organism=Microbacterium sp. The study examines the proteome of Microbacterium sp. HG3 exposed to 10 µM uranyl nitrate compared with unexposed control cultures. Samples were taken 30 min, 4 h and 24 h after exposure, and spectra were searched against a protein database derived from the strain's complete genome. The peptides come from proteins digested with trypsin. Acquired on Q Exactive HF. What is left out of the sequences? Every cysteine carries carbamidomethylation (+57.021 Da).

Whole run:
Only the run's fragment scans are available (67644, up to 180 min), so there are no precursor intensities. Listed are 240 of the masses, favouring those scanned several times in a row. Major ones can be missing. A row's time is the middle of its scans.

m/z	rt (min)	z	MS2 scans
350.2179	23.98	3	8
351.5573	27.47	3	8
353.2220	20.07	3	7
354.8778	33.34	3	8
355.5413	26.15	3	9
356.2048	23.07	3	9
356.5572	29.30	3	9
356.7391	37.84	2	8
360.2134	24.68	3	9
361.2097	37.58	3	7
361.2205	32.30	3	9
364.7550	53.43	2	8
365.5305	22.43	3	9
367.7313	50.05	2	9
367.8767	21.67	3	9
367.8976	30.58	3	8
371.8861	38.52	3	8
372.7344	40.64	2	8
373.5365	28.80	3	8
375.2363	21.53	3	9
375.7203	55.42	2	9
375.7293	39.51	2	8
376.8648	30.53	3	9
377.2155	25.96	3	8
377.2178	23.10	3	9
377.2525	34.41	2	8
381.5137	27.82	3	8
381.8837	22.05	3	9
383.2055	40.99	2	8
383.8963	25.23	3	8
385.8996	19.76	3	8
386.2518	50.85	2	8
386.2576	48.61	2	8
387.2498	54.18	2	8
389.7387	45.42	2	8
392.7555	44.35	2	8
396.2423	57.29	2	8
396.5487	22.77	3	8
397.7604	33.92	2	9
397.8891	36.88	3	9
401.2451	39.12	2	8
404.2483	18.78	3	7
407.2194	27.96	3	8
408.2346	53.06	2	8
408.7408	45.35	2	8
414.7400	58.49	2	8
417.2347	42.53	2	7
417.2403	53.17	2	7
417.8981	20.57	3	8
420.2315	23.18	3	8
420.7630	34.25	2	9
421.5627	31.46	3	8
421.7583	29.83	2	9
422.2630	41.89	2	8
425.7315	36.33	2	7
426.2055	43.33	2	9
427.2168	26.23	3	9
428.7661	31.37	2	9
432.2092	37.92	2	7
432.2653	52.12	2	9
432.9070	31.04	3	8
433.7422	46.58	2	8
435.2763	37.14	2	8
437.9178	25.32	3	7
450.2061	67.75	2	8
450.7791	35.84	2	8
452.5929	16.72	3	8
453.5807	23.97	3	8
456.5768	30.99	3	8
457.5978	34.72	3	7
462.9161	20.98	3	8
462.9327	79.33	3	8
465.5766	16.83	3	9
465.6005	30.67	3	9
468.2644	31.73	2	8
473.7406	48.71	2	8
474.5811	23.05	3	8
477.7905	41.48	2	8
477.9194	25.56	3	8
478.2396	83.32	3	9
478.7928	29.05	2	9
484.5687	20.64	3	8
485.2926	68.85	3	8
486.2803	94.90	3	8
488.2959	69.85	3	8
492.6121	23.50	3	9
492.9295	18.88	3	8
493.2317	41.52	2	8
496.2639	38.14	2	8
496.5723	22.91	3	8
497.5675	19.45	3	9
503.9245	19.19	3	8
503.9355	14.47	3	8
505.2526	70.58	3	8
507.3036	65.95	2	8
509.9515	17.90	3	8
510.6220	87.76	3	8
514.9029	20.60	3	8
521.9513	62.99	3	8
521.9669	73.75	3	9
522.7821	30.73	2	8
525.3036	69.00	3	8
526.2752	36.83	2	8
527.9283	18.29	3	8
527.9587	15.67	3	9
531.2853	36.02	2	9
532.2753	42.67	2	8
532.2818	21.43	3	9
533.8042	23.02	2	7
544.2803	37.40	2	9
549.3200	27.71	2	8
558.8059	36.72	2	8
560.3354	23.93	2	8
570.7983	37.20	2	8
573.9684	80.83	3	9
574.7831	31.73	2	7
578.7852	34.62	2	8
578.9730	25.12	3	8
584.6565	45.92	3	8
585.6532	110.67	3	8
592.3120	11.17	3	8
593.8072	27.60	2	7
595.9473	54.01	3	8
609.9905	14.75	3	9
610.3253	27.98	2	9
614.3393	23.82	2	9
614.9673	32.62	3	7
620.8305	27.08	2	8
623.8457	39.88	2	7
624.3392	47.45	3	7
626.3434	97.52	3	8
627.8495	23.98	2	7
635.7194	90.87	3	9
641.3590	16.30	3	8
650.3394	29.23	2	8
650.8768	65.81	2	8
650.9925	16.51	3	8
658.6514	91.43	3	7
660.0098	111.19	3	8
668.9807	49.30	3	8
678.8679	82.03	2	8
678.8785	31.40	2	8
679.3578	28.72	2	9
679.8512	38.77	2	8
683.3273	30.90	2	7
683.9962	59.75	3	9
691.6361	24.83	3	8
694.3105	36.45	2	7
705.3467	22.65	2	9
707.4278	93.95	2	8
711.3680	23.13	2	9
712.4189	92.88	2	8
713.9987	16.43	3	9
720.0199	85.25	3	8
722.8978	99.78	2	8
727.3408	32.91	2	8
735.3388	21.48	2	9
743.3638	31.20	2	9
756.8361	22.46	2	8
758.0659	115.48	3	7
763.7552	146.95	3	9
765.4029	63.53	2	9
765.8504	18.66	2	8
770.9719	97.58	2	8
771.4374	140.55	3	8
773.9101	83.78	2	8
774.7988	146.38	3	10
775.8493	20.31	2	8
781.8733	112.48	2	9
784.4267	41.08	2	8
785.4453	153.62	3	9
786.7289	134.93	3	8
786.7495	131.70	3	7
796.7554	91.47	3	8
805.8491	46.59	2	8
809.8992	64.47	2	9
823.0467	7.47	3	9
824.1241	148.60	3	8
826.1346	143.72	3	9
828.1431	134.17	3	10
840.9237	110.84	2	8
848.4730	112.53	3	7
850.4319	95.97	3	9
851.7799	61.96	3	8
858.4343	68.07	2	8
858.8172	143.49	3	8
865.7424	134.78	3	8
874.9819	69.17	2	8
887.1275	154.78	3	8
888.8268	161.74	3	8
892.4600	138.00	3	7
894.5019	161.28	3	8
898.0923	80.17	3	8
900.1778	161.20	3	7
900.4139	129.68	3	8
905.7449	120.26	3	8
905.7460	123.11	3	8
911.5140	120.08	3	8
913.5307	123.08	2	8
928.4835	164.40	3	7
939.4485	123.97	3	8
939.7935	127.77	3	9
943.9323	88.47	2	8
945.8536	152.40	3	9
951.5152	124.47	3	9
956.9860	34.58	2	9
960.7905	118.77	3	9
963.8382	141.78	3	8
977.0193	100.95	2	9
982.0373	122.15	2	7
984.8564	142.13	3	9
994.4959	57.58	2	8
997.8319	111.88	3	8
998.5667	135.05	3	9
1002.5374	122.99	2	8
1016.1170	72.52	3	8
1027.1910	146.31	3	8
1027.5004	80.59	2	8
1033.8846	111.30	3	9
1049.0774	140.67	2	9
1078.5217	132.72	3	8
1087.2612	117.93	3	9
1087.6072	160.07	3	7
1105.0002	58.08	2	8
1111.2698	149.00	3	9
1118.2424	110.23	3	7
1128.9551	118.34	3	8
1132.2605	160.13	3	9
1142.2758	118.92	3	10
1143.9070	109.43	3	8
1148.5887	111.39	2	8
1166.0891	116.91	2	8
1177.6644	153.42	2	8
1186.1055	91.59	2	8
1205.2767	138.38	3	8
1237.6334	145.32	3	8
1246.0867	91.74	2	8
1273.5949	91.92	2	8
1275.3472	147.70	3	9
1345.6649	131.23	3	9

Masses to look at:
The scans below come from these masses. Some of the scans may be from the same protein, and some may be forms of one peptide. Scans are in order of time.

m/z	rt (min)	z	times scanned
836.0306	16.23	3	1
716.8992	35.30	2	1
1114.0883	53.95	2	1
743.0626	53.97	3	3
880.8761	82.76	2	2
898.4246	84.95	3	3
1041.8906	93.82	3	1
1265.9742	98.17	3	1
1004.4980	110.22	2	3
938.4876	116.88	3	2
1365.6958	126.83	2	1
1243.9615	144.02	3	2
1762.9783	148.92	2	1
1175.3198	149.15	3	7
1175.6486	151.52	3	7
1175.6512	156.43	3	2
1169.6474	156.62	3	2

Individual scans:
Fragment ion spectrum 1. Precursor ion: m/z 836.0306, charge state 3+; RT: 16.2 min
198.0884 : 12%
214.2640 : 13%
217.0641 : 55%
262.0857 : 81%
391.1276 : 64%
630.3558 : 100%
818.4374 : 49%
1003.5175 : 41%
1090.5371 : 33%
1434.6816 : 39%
Matched peaks: 630.3558 [y6], 818.4374 [y8], 1003.5175 [y11], 1434.6816 [y16], 262.0857 [b2], 391.1276 [b3], 198.0884 [b2-CH4SO]
Matches: {"M[Oxidation]NESEADAAHGESASGGASTPTGLSR": "90%"}

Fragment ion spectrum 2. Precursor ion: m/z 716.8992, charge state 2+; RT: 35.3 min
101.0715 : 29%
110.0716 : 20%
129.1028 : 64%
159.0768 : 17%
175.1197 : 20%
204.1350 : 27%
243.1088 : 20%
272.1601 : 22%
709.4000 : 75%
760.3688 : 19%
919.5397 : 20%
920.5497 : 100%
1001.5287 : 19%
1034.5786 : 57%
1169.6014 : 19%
Matched peaks: 204.1350 [y2], 709.4000 [y7], 919.5397 [y9], 159.0768 [b2], 272.1601 [b3], 129.1028 [y1-H2O], 101.0715 [imm. Q], 110.0716 [imm. H]
Matches: {"TGLQNPLPSHALGK": "90%"}

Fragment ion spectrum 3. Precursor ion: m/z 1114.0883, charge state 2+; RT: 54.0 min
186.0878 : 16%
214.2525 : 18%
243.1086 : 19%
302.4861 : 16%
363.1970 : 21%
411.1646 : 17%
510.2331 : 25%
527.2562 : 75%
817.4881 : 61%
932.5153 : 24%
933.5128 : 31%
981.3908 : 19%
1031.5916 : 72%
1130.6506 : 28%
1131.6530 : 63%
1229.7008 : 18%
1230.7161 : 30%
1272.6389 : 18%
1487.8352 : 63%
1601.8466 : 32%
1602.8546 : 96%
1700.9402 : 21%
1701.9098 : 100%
Matched peaks: 363.1970 [y3], 817.4881 [y7], 932.5153 [y8], 1031.5916 [y9], 1130.6506 [y10], 1601.8466 [y14], 186.0878 [b2], 243.1086 [b3], 527.2562 [b6], 411.1646 [b5-NH3], 510.2331 [b6-NH3]
Matches: {"NAGANVVDQEVVVDKNLVTSR": "99%"}

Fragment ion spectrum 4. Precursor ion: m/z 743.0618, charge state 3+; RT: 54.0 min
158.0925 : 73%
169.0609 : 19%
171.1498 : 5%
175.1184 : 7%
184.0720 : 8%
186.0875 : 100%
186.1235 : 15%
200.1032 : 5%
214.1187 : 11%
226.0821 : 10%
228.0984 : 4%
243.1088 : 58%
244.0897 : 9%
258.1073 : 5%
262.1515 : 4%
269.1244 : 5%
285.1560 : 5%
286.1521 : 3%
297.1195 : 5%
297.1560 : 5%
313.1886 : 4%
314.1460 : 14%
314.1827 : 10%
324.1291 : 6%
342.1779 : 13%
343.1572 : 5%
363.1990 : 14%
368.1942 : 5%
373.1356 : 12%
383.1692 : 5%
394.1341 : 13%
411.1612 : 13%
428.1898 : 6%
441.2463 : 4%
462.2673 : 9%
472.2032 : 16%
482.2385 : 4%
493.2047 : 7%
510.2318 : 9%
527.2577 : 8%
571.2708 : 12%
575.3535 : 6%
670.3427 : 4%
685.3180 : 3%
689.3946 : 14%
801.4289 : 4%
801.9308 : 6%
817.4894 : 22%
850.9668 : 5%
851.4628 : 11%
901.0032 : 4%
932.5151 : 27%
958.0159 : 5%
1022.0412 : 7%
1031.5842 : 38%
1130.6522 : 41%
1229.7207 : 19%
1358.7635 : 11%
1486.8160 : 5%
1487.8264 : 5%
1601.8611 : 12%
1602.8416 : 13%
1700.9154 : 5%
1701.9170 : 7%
The same neutral mass as scan 3, in a different charge state and at about the same time. Recurring here: that scan's b3, b6, y3, y7, y8, y9, y10 and y14.
Matched peaks: 175.1184 [y1], 262.1515 [y2], 363.1990 [y3], 462.2673 [y4], 575.3535 [y5], 689.3946 [y6], 817.4894 [y7], 932.5151 [y8], 1031.5842 [y9], 1130.6522 [y10], 1229.7207 [y11], 1358.7635 [y12], 1486.8160 [y13], 1601.8611 [y14], 801.4289 [y14^2+], 1700.9154 [y15], 850.9668 [y15^2+], 186.0875 [b2], 243.1088 [b3], 314.1460 [b4], 428.1898 [b5], 527.2577 [b6], 169.0609 [b2-NH3], 226.0821 [b3-NH3], 297.1195 [b4-NH3], 411.1612 [b5-NH3], 510.2318 [b6-NH3], 158.0925 [a2], 286.1521 [a4], 186.1235 [internal-NV-CO], 200.1032 [internal-AGA], 214.1187 [internal-NV], 258.1073 [internal-QE], 285.1560 [internal-ANV], 313.1886 [internal-NVV], 342.1779 [internal-GANV], 373.1356 [internal-DQE], 472.2032 [internal-VDQE], 801.9308 [y14^2+ 13C], 1487.8264 [y13 13C], 1701.9170 [y15 13C]
Matches: {"NAGANVVDQEVVVDKNLVTSR": "99%"}

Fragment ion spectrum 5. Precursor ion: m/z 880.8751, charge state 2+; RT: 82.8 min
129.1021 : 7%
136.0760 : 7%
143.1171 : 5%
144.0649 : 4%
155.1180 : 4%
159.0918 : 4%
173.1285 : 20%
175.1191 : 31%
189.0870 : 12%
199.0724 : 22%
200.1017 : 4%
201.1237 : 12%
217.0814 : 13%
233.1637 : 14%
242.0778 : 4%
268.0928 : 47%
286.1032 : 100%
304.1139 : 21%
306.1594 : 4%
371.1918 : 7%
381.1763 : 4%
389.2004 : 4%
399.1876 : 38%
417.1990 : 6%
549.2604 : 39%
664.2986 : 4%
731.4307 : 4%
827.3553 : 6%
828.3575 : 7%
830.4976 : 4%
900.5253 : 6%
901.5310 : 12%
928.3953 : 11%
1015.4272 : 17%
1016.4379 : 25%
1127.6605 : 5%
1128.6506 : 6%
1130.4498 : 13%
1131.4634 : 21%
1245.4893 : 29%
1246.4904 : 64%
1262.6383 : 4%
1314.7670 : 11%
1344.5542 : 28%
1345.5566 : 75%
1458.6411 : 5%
Matched peaks: 175.1191 [y1], 306.1594 [y2], 549.2604 [y4], 664.2986 [y5], 827.3553 [y6], 928.3953 [y7], 1015.4272 [y8], 1130.4498 [y9], 1245.4893 [y10], 1344.5542 [y11], 217.0814 [b2], 304.1139 [b3], 417.1990 [b4], 199.0724 [b2-H2O], 286.1032 [b3-H2O], 399.1876 [b4-H2O], 189.0870 [a2], 389.2004 [a4], 173.1285 [internal-SI-CO], 201.1237 [internal-SI], 136.0760 [imm. Y], 159.0918 [imm. W]
Matches: {"DTSIVDDSTYDGWMR": "99%"}

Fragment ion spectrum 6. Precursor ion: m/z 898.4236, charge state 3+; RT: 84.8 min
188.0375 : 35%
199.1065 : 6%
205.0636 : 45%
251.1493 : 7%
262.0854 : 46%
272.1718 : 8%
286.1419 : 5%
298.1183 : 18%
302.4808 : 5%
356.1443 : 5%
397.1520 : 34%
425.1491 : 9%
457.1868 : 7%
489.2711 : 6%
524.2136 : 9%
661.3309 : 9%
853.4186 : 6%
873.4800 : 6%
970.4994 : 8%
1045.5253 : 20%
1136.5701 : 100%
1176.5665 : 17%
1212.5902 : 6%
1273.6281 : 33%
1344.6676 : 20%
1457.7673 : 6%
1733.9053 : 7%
Matched peaks: 853.4186 [y9], 1136.5701 [y12], 1273.6281 [y13], 1344.6676 [y14], 205.0636 [b2], 262.0854 [b3], 425.1491 [b4], 524.2136 [b5-CH4SO], 397.1520 [a4]
Matches: {"GM[Oxidation]GYYTGTIFELAHPSVSYSLGGGGR": "90%"}
Another precursor seems to contribute: TPEEYMGDVIGDLNSR (2+), giving 199.1065 [b2], 661.3309 [y6], 873.4800 [y8], 1045.5253 [y10], 1176.5665 [y11]

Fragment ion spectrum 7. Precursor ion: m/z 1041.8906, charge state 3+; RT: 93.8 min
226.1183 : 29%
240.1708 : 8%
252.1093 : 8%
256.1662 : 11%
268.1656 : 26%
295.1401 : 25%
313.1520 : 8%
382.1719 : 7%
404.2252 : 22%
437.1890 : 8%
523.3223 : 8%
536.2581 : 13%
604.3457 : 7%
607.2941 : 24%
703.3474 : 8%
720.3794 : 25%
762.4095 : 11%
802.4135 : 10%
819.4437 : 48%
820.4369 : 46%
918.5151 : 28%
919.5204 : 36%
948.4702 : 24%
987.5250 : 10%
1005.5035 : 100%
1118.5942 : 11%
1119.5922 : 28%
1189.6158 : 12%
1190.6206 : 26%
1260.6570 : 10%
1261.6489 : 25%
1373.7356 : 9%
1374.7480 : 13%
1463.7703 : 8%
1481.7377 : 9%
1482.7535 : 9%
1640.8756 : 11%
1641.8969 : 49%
Matched peaks: no assignments
Matches: not identified
Several fragments fit a peptide of similar m/z: NHANVAIVVSPQSYPGIIAAIGEGGTSLTQR (3+), giving 252.1093 [b2], 404.2252 [y3], 437.1890 [b4], 536.2581 [b5], 604.3457 [y5], 607.2941 [b6], 720.3794 [b7], 762.4095 [y7], 819.4437 [b8], 918.5151 [b9], 948.4702 [y9], 1189.6158 [y12], 1260.6570 [y13], 1373.7356 [y14]

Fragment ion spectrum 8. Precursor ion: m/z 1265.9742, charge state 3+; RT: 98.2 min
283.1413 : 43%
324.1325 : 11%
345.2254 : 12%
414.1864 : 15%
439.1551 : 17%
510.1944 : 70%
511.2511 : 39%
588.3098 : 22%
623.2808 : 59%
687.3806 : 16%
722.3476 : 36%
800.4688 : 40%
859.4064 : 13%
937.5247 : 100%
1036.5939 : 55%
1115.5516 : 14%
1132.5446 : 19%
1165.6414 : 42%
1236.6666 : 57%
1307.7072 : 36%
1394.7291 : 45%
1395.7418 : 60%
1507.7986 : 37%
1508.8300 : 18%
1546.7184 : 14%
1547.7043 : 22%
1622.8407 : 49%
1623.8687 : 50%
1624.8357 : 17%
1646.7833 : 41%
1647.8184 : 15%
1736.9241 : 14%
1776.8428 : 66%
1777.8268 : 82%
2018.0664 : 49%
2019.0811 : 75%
Matched peaks: 345.2254 [y3], 588.3098 [y5], 687.3806 [y6], 800.4688 [y7], 937.5247 [y8], 1036.5939 [y9], 1165.6414 [y10], 1236.6666 [y11], 1307.7072 [y12], 1394.7291 [y13], 1622.8407 [y15], 2018.0664 [y19], 324.1325 [b3], 439.1551 [b4], 510.1944 [b5], 623.2808 [b6], 722.3476 [b7], 859.4064 [b8], 1132.5446 [b11], 1546.7184 [b15], 1776.8428 [b17], 283.1413 [internal-PAN], 511.2511 [internal-PANID], 1395.7418 [y13 13C], 2019.0811 [y19 13C]
Matches: {"DAHDAIVHSSVEGLDVMPANIDLSAAEVHLVNEVAR isolated at M+2": "98%"}

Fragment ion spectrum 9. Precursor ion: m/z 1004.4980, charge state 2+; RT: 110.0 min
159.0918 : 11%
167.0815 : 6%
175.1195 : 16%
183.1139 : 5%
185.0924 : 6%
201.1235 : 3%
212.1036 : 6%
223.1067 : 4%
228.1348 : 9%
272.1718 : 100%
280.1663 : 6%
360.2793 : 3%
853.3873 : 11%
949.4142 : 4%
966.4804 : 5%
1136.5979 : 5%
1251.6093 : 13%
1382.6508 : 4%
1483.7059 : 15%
Matched peaks: 175.1195 [y1], 272.1718 [y2], 853.3873 [y7], 966.4804 [y8], 1136.5979 [y10], 1251.6093 [y11], 1382.6508 [y12], 1483.7059 [y13], 228.1348 [b2], 167.0815 [internal-PS-H2O], 183.1139 [internal-SI-H2O], 185.0924 [internal-PS], 201.1235 [internal-SI], 212.1036 [internal-NP]
Matches: {"LNPSITMDGLLATMYDPR": "99%"}

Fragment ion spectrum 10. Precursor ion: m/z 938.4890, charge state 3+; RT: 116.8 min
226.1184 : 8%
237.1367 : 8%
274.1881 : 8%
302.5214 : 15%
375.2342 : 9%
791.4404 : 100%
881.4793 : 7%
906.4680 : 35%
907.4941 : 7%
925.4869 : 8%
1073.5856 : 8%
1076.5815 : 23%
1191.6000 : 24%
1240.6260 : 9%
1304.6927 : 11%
Matched peaks: 274.1881 [y2], 375.2342 [y3], 791.4404 [y7], 906.4680 [y8], 1076.5815 [y10], 1191.6000 [y11], 1304.6927 [y12], 226.1184 [internal-PGA]
Matches: {"ALPGATVSTPVAWEELDGLDPTAFTVR": "90%"}

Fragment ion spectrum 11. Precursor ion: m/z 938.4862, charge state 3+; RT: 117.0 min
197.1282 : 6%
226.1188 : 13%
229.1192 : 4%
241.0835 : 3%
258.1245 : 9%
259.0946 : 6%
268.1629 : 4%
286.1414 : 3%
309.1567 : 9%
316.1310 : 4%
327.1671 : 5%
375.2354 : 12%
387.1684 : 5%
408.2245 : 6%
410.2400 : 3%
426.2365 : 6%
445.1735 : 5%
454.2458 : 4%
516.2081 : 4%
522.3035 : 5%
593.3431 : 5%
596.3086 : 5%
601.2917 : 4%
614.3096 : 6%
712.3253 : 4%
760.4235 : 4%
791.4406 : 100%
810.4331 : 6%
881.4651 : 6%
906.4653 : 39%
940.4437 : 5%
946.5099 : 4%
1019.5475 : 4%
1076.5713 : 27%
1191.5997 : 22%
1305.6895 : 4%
Same precursor as scan 10 and at about the same time. Shared peaks include scan 10's y3, y7, y8, y10 and y11.
Matched peaks: 375.2354 [y3], 522.3035 [y4], 593.3431 [y5], 791.4406 [y7], 906.4653 [y8], 1019.5475 [y9], 1076.5713 [y10], 1191.5997 [y11], 596.3086 [y11^2+], 410.2400 [b5], 197.1282 [internal-PV], 226.1188 [internal-PGA], 229.1192 [internal-LD], 241.0835 [internal-EE-H2O], 258.1245 [internal-AW], 259.0946 [internal-EE], 268.1629 [internal-LPG], 286.1414 [internal-STP], 316.1310 [internal-WE], 327.1671 [internal-PGAT], 387.1684 [internal-AWE], 426.2365 [internal-PGATV], 445.1735 [internal-WEE], 454.2458 [internal-PVAW], 516.2081 [internal-AWEE], 712.3253 [internal-PVAWEE]
Matches: {"ALPGATVSTPVAWEELDGLDPTAFTVR": "90%"}

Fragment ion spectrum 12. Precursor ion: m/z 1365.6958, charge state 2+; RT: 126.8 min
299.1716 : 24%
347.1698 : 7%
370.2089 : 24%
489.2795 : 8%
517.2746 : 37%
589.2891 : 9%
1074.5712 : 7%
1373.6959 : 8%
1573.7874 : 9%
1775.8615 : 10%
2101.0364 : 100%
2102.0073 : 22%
Matched peaks: 589.2891 [y5], 1074.5712 [y10], 1573.7874 [y15], 1775.8615 [y17], 2101.0364 [y20], 299.1716 [b3], 370.2089 [b4], 517.2746 [b5], 489.2795 [a5], 347.1698 [internal-QAF]
Matches: {"AVQAFIPIDSDAELADVTTALGDELR": "90%"}

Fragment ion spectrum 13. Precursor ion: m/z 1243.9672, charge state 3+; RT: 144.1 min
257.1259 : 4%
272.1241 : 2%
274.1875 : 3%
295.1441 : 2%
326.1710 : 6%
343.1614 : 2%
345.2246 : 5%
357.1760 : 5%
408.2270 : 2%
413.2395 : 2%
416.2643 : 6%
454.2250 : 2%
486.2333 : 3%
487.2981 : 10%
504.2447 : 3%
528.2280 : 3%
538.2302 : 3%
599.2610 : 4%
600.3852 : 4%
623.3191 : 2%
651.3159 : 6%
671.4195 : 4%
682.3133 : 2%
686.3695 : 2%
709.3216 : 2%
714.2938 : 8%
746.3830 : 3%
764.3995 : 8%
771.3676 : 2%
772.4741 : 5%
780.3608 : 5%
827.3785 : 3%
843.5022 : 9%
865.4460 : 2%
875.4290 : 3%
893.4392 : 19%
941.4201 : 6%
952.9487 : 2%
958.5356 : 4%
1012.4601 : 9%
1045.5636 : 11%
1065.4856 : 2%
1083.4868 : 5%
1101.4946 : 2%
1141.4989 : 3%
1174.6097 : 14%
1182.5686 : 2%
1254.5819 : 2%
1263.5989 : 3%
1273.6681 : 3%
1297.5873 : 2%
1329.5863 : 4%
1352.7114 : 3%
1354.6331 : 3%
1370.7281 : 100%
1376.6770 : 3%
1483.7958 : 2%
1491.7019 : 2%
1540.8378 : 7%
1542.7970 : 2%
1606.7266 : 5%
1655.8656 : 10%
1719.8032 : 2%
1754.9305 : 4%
Matched peaks: 274.1875 [y2], 345.2246 [y3], 416.2643 [y4], 487.2981 [y5], 600.3852 [y6], 671.4195 [y7], 772.4741 [y8], 843.5022 [y9], 958.5356 [y10], 1045.5636 [y11], 1174.6097 [y12], 1273.6681 [y13], 1370.7281 [y14], 1483.7958 [y15], 1540.8378 [y16], 1655.8656 [y17], 1754.9305 [y18], 357.1760 [b4], 504.2447 [b5], 651.3159 [b6], 764.3995 [b7], 893.4392 [b8], 1263.5989 [b12], 1376.6770 [b13], 1491.7019 [b14], 1606.7266 [b15], 1719.8032 [b16], 1352.7114 [y14-H2O], 486.2333 [b5-H2O], 746.3830 [b7-H2O], 875.4290 [b8-H2O], 623.3191 [a6], 865.4460 [a8], 257.1259 [internal-NAA], 272.1241 [internal-VDG], 295.1441 [internal-FF], 326.1710 [internal-PVE], 343.1614 [internal-DIN], 408.2270 [internal-FFL], 528.2280 [internal-PVESD]
Matches: {"LAGDFFLEPDSALDDINAAVDGLPVESDATAIAAAVR": "90%"}

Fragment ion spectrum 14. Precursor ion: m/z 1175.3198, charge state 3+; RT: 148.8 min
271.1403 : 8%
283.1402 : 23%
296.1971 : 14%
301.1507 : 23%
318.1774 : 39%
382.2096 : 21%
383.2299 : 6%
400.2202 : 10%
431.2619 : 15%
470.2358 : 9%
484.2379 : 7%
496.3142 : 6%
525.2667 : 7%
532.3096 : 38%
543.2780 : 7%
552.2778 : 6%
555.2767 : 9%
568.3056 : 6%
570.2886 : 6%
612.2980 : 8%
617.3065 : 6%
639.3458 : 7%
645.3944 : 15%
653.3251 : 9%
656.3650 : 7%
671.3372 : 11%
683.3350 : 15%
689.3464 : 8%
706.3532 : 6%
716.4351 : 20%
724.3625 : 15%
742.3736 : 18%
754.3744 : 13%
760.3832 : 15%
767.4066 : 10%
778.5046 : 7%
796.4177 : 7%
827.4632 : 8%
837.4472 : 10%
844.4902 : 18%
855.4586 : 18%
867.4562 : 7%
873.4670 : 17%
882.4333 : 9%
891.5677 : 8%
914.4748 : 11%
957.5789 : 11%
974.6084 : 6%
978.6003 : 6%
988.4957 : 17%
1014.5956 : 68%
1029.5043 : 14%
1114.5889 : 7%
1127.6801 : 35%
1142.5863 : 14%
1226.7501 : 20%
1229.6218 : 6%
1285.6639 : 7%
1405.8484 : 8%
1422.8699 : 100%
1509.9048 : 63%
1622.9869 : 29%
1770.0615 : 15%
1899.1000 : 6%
Matched peaks: 318.1774 [y3], 431.2619 [y4], 532.3096 [y5], 645.3944 [y6], 716.4351 [y7], 844.4902 [y8], 957.5789 [y9], 1014.5956 [y10], 1127.6801 [y11], 1226.7501 [y12], 1422.8699 [y14], 1509.9048 [y15], 1622.9869 [y16], 1770.0615 [y17], 301.1507 [b3], 400.2202 [b4], 689.3464 [b7], 760.3832 [b8], 873.4670 [b9], 988.4957 [b10], 1285.6639 [b13], 827.4632 [y8-NH3], 1405.8484 [y14-NH3], 283.1402 [b3-H2O], 382.2096 [b4-H2O], 570.2886 [b6-H2O], 671.3372 [b7-H2O], 742.3736 [b8-H2O], 855.4586 [b9-H2O], 271.1403 [internal-AAQ], 296.1971 [internal-PVV], 383.2299 [internal-SPVV]
Matches: {"AQTVSTTAIDPTVAAGAAQFLSPVVLGLQALTINGK": "99%"}

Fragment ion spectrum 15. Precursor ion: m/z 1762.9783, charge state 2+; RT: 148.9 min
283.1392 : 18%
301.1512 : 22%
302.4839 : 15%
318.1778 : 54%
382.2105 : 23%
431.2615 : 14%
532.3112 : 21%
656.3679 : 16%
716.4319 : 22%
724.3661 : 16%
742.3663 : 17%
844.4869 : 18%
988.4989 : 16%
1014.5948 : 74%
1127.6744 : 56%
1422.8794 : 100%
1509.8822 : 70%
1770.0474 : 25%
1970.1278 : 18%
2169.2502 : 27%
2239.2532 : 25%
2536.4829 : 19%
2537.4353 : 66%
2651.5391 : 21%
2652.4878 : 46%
Compared with scan 14, the neutral mass is about 1.00 Da heavier. The peaks in common include that scan's y5, y7, y8, y10, y11, y14, y15 and y17.
Matched peaks: 318.1778 [y3], 431.2615 [y4], 532.3112 [y5], 716.4319 [y7], 844.4869 [y8], 1014.5948 [y10], 1127.6744 [y11], 1422.8794 [y14], 1509.8822 [y15], 1770.0474 [y17], 1970.1278 [y19], 2169.2502 [y22], 2537.4353 [y26], 2652.4878 [y27], 301.1512 [b3], 988.4989 [b10], 283.1392 [b3-H2O], 382.2105 [b4-H2O], 742.3663 [b8-H2O]
Matches: {"AQTVSTTAIDPTVAAGAAQ[Deamidated]FLSPVVLGLQALTINGK": "80%", "AQTVSTTAIDPTVAAGAAQFLSPVVLGLQALTINGK isolated at M+1": "10%"}

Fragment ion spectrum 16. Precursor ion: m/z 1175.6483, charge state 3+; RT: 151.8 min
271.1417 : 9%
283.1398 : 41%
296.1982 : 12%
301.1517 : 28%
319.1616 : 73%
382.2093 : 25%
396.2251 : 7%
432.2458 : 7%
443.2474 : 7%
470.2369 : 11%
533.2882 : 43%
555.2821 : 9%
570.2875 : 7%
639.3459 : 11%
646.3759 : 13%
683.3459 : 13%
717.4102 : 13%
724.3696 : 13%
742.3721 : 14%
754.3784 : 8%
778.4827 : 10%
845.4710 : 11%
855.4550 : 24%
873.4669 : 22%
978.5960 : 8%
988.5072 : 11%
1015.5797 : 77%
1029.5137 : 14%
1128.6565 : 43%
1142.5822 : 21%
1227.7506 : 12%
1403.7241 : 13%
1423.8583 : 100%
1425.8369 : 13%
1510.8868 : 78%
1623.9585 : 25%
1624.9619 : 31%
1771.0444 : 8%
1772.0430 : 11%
Relative to scan 14, the neutral mass is about 0.99 Da heavier. Shared peaks include scan 14's b3, b9 and b10. Moved by the same mass: scan 14's y3 to 319.1616, y4 to 432.2458, y5 to 533.2882, y6 to 646.3759, y7 to 717.4102.
Matched peaks: 319.1616 [y3], 432.2458 [y4], 533.2882 [y5], 646.3759 [y6], 717.4102 [y7], 845.4710 [y8], 1015.5797 [y10], 1128.6565 [y11], 1227.7506 [y12], 1423.8583 [y14], 1510.8868 [y15], 1623.9585 [y16], 1771.0444 [y17], 301.1517 [b3], 873.4669 [b9], 988.5072 [b10], 283.1398 [b3-H2O], 382.2093 [b4-H2O], 570.2875 [b6-H2O], 742.3721 [b8-H2O], 855.4550 [b9-H2O], 271.1417 [internal-AAQ], 296.1982 [internal-PVV], 443.2474 [internal-LTIN[Deamidated]], 1624.9619 [y16 13C], 1772.0430 [y17 13C]
Matches: {"AQTVSTTAIDPTVAAGAAQFLSPVVLGLQALTIN[Deamidated]GK": "85%", "something else": "15%"}

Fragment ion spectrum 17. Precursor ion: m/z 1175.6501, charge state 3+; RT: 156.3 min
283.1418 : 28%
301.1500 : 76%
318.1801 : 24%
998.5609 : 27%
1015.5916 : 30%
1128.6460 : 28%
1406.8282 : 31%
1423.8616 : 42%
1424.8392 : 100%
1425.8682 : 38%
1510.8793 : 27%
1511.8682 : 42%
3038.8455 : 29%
Matched peaks: 318.1801 [y3], 1015.5916 [y10], 1128.6460 [y11], 1423.8616 [y14], 1510.8793 [y15], 301.1500 [b3], 998.5609 [y10-NH3], 1406.8282 [y14-NH3], 283.1418 [b3-H2O]
Matches: {"AQTVSTTAIDPTVAAGAAQFLSPVVLGLQ[Deamidated]ALTINGK": "40%", "AQTVSTTAIDPTVAAGAAQFLSPVVLGLQALTIN[Deamidated]GK": "10%", "something else": "50%"}

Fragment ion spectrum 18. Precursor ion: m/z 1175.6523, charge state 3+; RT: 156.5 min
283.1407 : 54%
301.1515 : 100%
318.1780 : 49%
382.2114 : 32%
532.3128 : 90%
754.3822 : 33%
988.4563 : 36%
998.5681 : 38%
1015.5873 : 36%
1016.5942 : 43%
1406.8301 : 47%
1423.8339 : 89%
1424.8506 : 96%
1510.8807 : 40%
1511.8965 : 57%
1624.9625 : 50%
Same precursor as scan 16, but 5 min later. A modification may sit on another residue here, which would move the fragments between the two sites. Recurring here: scan 16's b3, y10, y14 and y15.
Matched peaks: 318.1780 [y3], 532.3128 [y5], 1015.5873 [y10], 1423.8339 [y14], 1510.8807 [y15], 301.1515 [b3], 998.5681 [y10-NH3], 1406.8301 [y14-NH3], 283.1407 [b3-H2O], 382.2114 [b4-H2O], 1016.5942 [y10 13C], 1511.8965 [y15 13C]
Matches: {"AQTVSTTAIDPTVAAGAAQFLSPVVLGLQ[Deamidated]ALTINGK": "55%", "something else": "45%"}

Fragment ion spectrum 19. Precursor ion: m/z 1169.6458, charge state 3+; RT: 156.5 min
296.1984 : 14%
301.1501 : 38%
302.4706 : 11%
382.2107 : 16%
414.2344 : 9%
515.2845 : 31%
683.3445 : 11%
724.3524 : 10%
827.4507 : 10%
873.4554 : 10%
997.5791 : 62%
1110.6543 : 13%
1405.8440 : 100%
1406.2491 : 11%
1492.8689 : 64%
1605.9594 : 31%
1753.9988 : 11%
Matched peaks: 414.2344 [y4], 515.2845 [y5], 827.4507 [y8], 997.5791 [y10], 1110.6543 [y11], 1405.8440 [y14], 1492.8689 [y15], 1605.9594 [y16], 301.1501 [b3], 873.4554 [b9], 382.2107 [b4-H2O], 296.1984 [internal-PVV]
Matches: {"AQTVSTTAIDPTVAAGAAQFLSPVVLGLQALTIN[Ammonia-loss]GK": "40%", "something else": "60%"}

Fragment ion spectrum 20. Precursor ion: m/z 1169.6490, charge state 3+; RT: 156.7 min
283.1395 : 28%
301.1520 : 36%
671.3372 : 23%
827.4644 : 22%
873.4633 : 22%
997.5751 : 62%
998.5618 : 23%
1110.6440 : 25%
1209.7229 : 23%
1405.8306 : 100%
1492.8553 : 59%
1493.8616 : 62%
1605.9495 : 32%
Matched peaks: 827.4644 [y8], 997.5751 [y10], 1110.6440 [y11], 1209.7229 [y12], 1405.8306 [y14], 1492.8553 [y15], 1605.9495 [y16], 301.1520 [b3], 873.4633 [b9], 283.1395 [b3-H2O], 671.3372 [b7-H2O], 1493.8616 [y15 13C]
Matches: {"AQTVSTTAIDPTVAAGAAQFLSPVVLGLQALTIN[Ammonia-loss]GK": "20%", "AQTVSTTAIDPTVAAGAAQFLSPVVLGLQ[Ammonia-loss]ALTINGK": "10%", "something else": "70%"}

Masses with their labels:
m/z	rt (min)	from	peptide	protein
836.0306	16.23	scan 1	M[Oxidation]NESEADAAHGESASGGASTPTGLSR	-
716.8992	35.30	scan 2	TGLQNPLPSHALGK	-
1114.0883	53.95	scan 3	NAGANVVDQEVVVDKNLVTSR	-
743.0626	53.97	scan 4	NAGANVVDQEVVVDKNLVTSR	-
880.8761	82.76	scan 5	DTSIVDDSTYDGWMR	-
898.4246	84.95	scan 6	GM[Oxidation]GYYTGTIFELAHPSVSYSLGGGGR	-
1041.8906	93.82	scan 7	unknown	-
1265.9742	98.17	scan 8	DAHDAIVHSSVEGLDVMPANIDLSAAEVHLVNEVAR isolated at M+2	Chromosome partitioning ATPase (A0A4Y4B9E9)
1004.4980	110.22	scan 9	LNPSITMDGLLATMYDPR	Chromosome partitioning ATPase (A0A4Y4B9E9)
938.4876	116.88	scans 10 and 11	ALPGATVSTPVAWEELDGLDPTAFTVR	-
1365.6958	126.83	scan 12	AVQAFIPIDSDAELADVTTALGDELR	-
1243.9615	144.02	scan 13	LAGDFFLEPDSALDDINAAVDGLPVESDATAIAAAVR	-
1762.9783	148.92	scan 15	AQTVSTTAIDPTVAAGAAQ[Deamidated]FLSPVVLGLQALTINGK (uncertain)	-
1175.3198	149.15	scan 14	AQTVSTTAIDPTVAAGAAQFLSPVVLGLQALTINGK	-
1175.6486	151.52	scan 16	AQTVSTTAIDPTVAAGAAQFLSPVVLGLQALTIN[Deamidated]GK	-
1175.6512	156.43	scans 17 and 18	AQTVSTTAIDPTVAAGAAQFLSPVVLGLQ[Deamidated]ALTINGK (uncertain)	-
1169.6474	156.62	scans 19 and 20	AQTVSTTAIDPTVAAGAAQFLSPVVLGLQALTIN[Ammonia-loss]GK (only a guess)	-

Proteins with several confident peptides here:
- Scans 8 and 9: 2 peptides of Chromosome partitioning ATPase (MLI01_30810, A0A4Y4B9E9, Microbacterium maritypicum). These scans cover residues 109-144 and 212-229 of its 296 residues.